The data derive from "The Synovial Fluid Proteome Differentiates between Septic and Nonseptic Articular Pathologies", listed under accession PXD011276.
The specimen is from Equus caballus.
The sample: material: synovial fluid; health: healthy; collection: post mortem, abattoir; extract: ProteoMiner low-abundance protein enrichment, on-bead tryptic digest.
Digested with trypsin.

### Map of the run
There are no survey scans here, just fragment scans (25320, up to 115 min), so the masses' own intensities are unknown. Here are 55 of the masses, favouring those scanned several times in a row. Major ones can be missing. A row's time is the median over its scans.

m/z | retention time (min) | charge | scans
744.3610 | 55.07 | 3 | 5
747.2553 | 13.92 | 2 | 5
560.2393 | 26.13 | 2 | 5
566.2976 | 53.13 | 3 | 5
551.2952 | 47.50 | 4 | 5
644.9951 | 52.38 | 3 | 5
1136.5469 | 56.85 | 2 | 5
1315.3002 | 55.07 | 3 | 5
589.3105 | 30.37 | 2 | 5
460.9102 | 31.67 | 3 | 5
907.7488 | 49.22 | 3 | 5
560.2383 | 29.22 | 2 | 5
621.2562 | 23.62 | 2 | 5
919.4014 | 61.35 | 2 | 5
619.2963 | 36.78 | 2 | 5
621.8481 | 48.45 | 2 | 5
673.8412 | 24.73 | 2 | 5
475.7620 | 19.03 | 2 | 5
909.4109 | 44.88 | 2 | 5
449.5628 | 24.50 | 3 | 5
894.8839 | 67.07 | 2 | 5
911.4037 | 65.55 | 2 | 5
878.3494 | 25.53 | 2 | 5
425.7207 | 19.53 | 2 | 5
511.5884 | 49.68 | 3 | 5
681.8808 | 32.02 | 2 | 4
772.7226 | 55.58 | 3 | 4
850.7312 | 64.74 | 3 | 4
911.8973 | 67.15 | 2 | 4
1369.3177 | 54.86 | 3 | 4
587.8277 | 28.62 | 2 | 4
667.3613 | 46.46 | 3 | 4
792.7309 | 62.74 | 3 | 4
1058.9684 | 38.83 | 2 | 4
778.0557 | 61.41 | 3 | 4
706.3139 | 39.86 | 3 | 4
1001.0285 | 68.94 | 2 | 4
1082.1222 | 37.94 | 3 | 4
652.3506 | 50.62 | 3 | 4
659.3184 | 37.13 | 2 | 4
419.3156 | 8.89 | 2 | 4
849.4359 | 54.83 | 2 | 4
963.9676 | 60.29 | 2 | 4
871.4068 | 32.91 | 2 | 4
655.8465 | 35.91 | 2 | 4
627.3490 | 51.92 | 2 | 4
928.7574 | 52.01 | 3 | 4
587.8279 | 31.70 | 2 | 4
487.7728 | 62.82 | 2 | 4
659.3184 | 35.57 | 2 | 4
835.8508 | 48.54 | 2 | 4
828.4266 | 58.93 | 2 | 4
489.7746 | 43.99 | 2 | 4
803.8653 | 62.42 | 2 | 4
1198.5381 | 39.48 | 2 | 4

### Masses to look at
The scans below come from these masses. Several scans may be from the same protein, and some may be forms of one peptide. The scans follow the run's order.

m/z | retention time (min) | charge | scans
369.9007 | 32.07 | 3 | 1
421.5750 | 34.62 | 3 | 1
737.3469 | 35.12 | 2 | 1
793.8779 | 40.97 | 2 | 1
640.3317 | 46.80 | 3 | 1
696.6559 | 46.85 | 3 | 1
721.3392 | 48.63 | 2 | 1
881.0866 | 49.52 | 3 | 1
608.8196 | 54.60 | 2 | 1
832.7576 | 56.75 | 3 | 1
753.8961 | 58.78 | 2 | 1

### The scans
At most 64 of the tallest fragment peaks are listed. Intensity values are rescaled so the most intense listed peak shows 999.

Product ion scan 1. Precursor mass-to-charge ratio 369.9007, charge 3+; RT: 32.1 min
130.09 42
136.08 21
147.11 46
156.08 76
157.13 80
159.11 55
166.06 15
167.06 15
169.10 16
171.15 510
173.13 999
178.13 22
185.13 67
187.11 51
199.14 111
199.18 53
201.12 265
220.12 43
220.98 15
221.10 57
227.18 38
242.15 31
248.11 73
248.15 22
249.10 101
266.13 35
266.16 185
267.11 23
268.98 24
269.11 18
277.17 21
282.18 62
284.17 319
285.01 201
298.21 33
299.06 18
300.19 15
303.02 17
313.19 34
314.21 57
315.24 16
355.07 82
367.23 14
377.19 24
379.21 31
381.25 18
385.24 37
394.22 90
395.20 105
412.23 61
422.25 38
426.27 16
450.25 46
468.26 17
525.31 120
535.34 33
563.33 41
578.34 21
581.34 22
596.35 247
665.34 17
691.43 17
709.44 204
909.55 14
Labelled peaks:
  147.11 y1 +K
  284.17 y2 +H
  412.23 y3 +Q
  525.31 y4 +I
  596.35 y5 +A
  709.44 y6 +L
  909.55 y8 +SI
  199.14 b2 +VV
  130.09 y1-17
  266.16 y2-18
  394.22 y3-18
  395.20 y3-17
  381.25 b4-18
  171.15 a2
  282.18 internal VSI-18
  298.21 internal ILA
  300.19 internal VSI
  313.19 internal AIQ
  314.21 internal SIL
  379.21 internal IQH
  385.24 internal SILA
  426.27 internal LAIQ
  450.25 internal AIQH
Leading candidate: VVSILAIQHK
Estimated confidence: 99%
From: Immunoglobulin heavy constant mu (IGHM, A0A5F5PLA4)

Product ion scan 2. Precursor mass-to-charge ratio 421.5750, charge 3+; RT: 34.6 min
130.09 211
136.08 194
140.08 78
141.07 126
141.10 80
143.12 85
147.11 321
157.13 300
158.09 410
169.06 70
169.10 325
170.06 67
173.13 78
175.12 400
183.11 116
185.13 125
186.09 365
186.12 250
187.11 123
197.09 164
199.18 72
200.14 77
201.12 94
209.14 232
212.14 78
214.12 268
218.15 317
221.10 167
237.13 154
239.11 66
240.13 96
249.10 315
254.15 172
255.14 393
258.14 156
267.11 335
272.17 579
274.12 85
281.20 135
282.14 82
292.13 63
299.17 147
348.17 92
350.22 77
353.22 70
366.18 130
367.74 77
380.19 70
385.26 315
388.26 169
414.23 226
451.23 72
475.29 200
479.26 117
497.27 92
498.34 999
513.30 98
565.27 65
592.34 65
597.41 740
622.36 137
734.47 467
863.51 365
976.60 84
Labelled peaks:
  147.11 y1 +K
  218.15 y2 +A
  388.26 y4 +GL
  475.29 y5 +S
  622.36 y6 +F
  186.12 b2 +GK
  414.23 b4 +LD
  513.30 b5 +V
  130.09 y1-17
  200.14 y2-18
  201.12 y2-17
  169.10 b2-17
  281.20 b3-18
  141.10 b3-18^2+
  240.13 internal SGL-18
  258.14 internal SGL
  274.12 internal FSG-18
  292.13 internal FSG
Leading candidate: GKLDVQFSGLAK
Estimated confidence: 99%
From: Filamin A (FLNA, F7BH02)

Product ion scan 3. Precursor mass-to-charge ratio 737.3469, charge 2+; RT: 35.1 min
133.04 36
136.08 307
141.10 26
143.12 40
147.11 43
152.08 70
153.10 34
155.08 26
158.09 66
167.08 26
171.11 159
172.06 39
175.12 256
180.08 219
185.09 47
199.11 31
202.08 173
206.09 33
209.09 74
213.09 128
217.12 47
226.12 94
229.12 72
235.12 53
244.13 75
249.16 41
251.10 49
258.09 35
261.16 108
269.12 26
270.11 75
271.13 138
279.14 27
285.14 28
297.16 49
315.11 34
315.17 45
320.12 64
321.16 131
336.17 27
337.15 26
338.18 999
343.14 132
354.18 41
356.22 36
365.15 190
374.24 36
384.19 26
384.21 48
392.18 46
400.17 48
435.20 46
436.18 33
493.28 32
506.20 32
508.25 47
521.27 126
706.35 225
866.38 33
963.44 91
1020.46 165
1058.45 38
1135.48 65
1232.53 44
Labelled peaks:
  175.12 y1 +R
  508.25 y4 +GFE
  706.35 y6 +PT
  866.38 y7 +C(cam)
  963.44 y8 +P
  1020.46 y9 +G
  1135.48 y10 +D
  1232.53 y11 +P
  171.11 b2 +LG
  158.09 y1-17
  153.10 b2-18
  143.12 a2
  226.12 internal GAP
  270.11 internal PDG
  315.11 internal GPC(cam)
  133.04 Imm-C(cam)
Leading candidate: LGAPDGPC(cam)PTGFER
Estimated confidence: 99%
From: Latent-transforming growth factor beta-binding protein 4 (LTBP4, A0A3Q2HSB7)

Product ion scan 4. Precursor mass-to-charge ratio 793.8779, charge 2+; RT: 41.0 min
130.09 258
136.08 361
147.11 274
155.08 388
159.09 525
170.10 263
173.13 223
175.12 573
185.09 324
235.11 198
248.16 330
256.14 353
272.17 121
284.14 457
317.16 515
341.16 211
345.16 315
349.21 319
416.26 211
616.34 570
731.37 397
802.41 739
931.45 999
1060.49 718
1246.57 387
Labelled peaks:
  175.12 y1 +R
  416.26 y4 +AVA
  616.34 y6 +AE
  731.37 y7 +D
  802.41 y8 +A
  931.45 y9 +E
  1060.49 y10 +E
  1246.57 y11 +W
  155.08 internal GP
  256.14 internal PW-28
  284.14 internal PW
  341.16 internal GPW
  159.09 Imm-W
Leading candidate: VSGPWEEADAEAVAR
Estimated confidence: 99%
From: Latent-transforming growth factor beta-binding protein 4 (LTBP4, A0A3Q2HSB7)

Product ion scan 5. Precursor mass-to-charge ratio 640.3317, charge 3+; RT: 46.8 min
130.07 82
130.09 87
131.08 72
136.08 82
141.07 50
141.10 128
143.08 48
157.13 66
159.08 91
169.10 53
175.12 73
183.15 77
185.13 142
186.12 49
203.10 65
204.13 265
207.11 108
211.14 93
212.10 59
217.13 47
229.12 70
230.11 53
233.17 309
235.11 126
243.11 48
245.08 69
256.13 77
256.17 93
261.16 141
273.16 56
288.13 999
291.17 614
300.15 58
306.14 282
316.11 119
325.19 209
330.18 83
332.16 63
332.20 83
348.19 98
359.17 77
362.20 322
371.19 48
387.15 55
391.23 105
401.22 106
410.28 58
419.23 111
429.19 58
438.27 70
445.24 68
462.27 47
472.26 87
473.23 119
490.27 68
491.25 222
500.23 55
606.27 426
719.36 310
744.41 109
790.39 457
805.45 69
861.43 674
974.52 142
Labelled peaks:
  175.12 y1 +R
  261.16 b2 +IF
  362.20 b3 +T
  491.25 b4 +E
  606.27 b5 +D
  719.36 b6 +L
  473.23 b4-18
  233.17 a2
Leading candidate: IFTEDLPEVESLPRDR as its M+3 isotope
Estimated confidence: 30%
From: VPS39 subunit of HOPS complex (VPS39, F6ZDS9), if the peptide is right

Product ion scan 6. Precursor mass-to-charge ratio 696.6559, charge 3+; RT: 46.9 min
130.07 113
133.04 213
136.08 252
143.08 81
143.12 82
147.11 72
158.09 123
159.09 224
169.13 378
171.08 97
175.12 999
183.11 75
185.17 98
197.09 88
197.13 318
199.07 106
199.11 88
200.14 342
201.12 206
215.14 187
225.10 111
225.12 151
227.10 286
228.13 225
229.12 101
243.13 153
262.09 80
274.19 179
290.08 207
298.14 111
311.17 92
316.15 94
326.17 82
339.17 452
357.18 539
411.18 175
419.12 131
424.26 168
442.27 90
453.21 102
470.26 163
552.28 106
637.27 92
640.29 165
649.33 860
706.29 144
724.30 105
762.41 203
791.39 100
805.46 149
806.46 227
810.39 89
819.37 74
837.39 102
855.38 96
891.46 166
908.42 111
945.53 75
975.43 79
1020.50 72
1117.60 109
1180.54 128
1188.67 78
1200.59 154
Labelled peaks:
  175.12 y1 +R
  453.21 y3 +YD
  552.28 y4 +V
  649.33 y5 +P
  762.41 y6 +L
  891.46 y7 +E
  1020.50 y8 +E
  1180.54 y9 +C(cam)
  225.10 b2 +HS
  411.18 b3 +W
  637.27 b5 +PE
  724.30 b6 +S
  837.39 b7 +L
  908.42 b8 +A
  158.09 y1-17
  706.29 b6-18
  819.37 b7-18
  419.12 internal C(cam)EE
  133.04 Imm-C(cam)
  136.08 Imm-Y
  159.09 Imm-W
Leading candidate: HSWPESLAC(cam)EELPVYDR
Estimated confidence: 99%
From: Secreted frizzled-related protein 3 (FRZB, F6WNV3)

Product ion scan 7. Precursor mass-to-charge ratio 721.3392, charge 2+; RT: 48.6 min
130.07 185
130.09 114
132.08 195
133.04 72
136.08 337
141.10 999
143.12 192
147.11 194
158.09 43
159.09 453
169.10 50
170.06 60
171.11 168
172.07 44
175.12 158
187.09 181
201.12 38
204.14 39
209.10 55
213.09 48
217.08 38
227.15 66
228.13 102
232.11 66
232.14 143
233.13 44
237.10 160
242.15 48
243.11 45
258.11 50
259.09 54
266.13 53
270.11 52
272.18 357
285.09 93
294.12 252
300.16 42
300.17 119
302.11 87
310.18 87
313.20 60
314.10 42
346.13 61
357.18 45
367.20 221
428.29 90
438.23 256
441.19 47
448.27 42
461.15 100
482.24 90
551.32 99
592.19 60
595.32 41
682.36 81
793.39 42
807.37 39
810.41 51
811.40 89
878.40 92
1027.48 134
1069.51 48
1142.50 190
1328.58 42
Labelled peaks:
  147.11 y1 +K
  310.18 y2 +Y
  367.20 y3 +G
  438.23 y4 +A
  551.32 y5 +L
  682.36 y6 +M
  811.40 y7 +E
  1027.48 y9 +SE
  1142.50 y10 +D
  1328.58 y11 +W
  300.17 b2 +IW
  130.09 y1-17
  793.39 y7-18
  272.18 a2
  242.15 internal LAG
  346.13 internal SEE
  461.15 internal DSEE
  136.08 Imm-Y
  159.09 Imm-W
Leading candidate: IWDSEEMLAGYK
Estimated confidence: 99%
From: Asparagine--tRNA ligase, cytoplasmic (NARS1, A0A3Q2GV25)

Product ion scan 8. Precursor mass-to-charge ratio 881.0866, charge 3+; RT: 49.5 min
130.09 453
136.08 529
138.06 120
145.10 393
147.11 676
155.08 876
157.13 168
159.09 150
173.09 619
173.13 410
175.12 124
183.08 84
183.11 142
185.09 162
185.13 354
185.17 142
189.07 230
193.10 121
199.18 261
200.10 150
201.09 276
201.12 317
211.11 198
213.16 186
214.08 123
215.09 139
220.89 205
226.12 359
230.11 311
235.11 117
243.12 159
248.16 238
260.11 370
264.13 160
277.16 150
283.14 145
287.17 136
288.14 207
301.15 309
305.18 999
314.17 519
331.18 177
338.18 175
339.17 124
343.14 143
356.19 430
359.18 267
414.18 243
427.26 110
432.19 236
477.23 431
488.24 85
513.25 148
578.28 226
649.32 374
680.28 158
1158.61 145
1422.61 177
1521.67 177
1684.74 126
Labelled peaks:
  147.11 y1 +K
  248.16 y2 +T
  305.18 y3 +G
  477.23 y5 +GD
  578.28 y6 +T
  649.32 y7 +A
  1422.61 y14
  1521.67 y15 +V
  1684.74 y16 +Y
  173.09 b2 +AT
  301.15 b4 +AG
  432.19 b5 +M
  130.09 y1-17
  287.17 y3-18
  230.11 y5-18^2+
  155.08 b2-18
  226.12 b3-18
  283.14 b4-18
  414.18 b5-18
  513.25 b6-18
  145.10 a2
  157.13 internal LA-28
  183.08 internal AE-18
  185.13 internal LA
  185.17 internal VL-28
  189.07 internal GM
  201.09 internal AE
  213.16 internal VL
  260.11 internal AGM
  277.16 internal LY
  288.14 internal GMV
  314.17 internal LAE
  359.18 internal AGMV
  136.08 Imm-Y
Leading candidate: ATAGMVLAELYVSDREGNDATGDGTK
Estimated confidence: 90%
From: Asparagine--tRNA ligase, cytoplasmic (NARS1, A0A3Q2GV25)

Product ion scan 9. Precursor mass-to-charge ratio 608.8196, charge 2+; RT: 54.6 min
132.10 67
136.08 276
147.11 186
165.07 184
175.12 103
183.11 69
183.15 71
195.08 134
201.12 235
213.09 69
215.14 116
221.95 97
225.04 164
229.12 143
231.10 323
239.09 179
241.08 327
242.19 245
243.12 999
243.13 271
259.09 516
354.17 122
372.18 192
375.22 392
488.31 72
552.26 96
Labelled peaks:
  132.10 y1 +I
  375.22 y3 +KD
  488.31 y4 +I
  259.09 b2 +EE
  372.18 b3 +L
  229.12 y2-18
  241.08 b2-18
  354.17 b3-18
  231.10 a2
Leading candidate: EELEEVIKDI
Estimated confidence: 90%
From: Proteasome subunit alpha type (PSMA5, A0A9L0T4F1)

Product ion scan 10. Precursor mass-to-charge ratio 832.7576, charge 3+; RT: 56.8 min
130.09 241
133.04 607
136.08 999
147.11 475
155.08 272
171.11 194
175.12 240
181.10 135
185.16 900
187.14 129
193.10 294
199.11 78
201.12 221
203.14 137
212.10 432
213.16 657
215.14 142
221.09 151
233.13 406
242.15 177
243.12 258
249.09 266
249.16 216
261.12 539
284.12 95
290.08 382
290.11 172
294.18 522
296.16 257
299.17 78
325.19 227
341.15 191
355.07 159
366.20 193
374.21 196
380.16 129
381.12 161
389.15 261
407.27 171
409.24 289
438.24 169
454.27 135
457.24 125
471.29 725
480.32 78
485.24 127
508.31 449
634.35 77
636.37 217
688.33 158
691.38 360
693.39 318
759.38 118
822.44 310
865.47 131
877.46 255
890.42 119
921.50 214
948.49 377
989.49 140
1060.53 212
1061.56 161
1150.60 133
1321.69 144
Labelled peaks:
  147.11 y1 +K
  294.18 y2 +F
  407.27 y3 +L
  508.31 y4 +T
  636.37 y6 +GA
  693.39 y7 +G
  822.44 y8 +E
  921.50 y9 +V
  1150.60 y11 +TQ
  221.09 b2 +GY
  381.12 b3 +C(cam)
  130.09 y1-17
  193.10 a2
  296.16 internal TPP
  389.15 internal C(cam)EV
  409.24 internal PPTL
  457.24 internal VQTQ
  133.04 Imm-C(cam)
  136.08 Imm-Y
Leading candidate: GYC(cam)EVTPPTLVQTQVEGGATLFK as its M+1 isotope
Estimated confidence: 98%
From: Asparagine--tRNA ligase, cytoplasmic (NARS1, A0A3Q2GV25)

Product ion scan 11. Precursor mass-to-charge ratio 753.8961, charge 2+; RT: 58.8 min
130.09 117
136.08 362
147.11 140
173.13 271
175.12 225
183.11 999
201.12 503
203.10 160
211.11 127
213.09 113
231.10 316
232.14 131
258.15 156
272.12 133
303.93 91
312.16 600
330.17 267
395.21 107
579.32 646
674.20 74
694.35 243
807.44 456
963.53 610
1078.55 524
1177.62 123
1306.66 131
Labelled peaks:
  175.12 y1 +R
  232.14 y2 +G
  395.21 y3 +Y
  579.32 y5 +AL
  694.35 y6 +D
  807.44 y7 +L
  963.53 y9 +GV
  1078.55 y10 +D
  1177.62 y11 +V
  1306.66 y12 +E
  201.12 b2 +VT
  330.17 b3 +E
  183.11 b2-18
  312.16 b3-18
  173.13 a2
  203.10 internal TE-28
  213.09 internal TE-18
  231.10 internal TE
  272.12 internal VDG
  136.08 Imm-Y
Leading candidate: VTEVDGVLDALYGR
Estimated confidence: 99%
From: Apoptosis-associated speck-like protein containing a CARD (PYCARD, F6RLH2)

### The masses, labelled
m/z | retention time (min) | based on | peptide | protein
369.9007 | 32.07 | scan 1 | VVSILAIQHK | IGHM
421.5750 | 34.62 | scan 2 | GKLDVQFSGLAK | FLNA
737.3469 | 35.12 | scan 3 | LGAPDGPC(cam)PTGFER | LTBP4
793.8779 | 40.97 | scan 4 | VSGPWEEADAEAVAR | LTBP4
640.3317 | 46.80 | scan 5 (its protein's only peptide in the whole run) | IFTEDLPEVESLPRDR as its M+3 isotope (only a guess) | VPS39, if the peptide is right (rests on one peptide)
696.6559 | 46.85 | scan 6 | HSWPESLAC(cam)EELPVYDR | FRZB
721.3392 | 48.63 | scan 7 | IWDSEEMLAGYK | NARS1
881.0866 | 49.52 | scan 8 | ATAGMVLAELYVSDREGNDATGDGTK | NARS1
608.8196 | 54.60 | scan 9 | EELEEVIKDI | PSMA5
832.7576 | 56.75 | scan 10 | GYC(cam)EVTPPTLVQTQVEGGATLFK as its M+1 isotope | NARS1
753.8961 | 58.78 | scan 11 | VTEVDGVLDALYGR | PYCARD

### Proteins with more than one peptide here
- Scans 3 and 4: 2 peptides of Latent-transforming growth factor beta-binding protein 4 (LTBP4, A0A3Q2HSB7). These scans cover residues 173-187 and 270-283 of its 1515 residues.
- Scans 7, 8 and 10: 3 peptides of Asparagine--tRNA ligase, cytoplasmic (NARS1, A0A3Q2GV25). These scans cover residues 8-33, 246-268 and 461-472 of its 530 residues.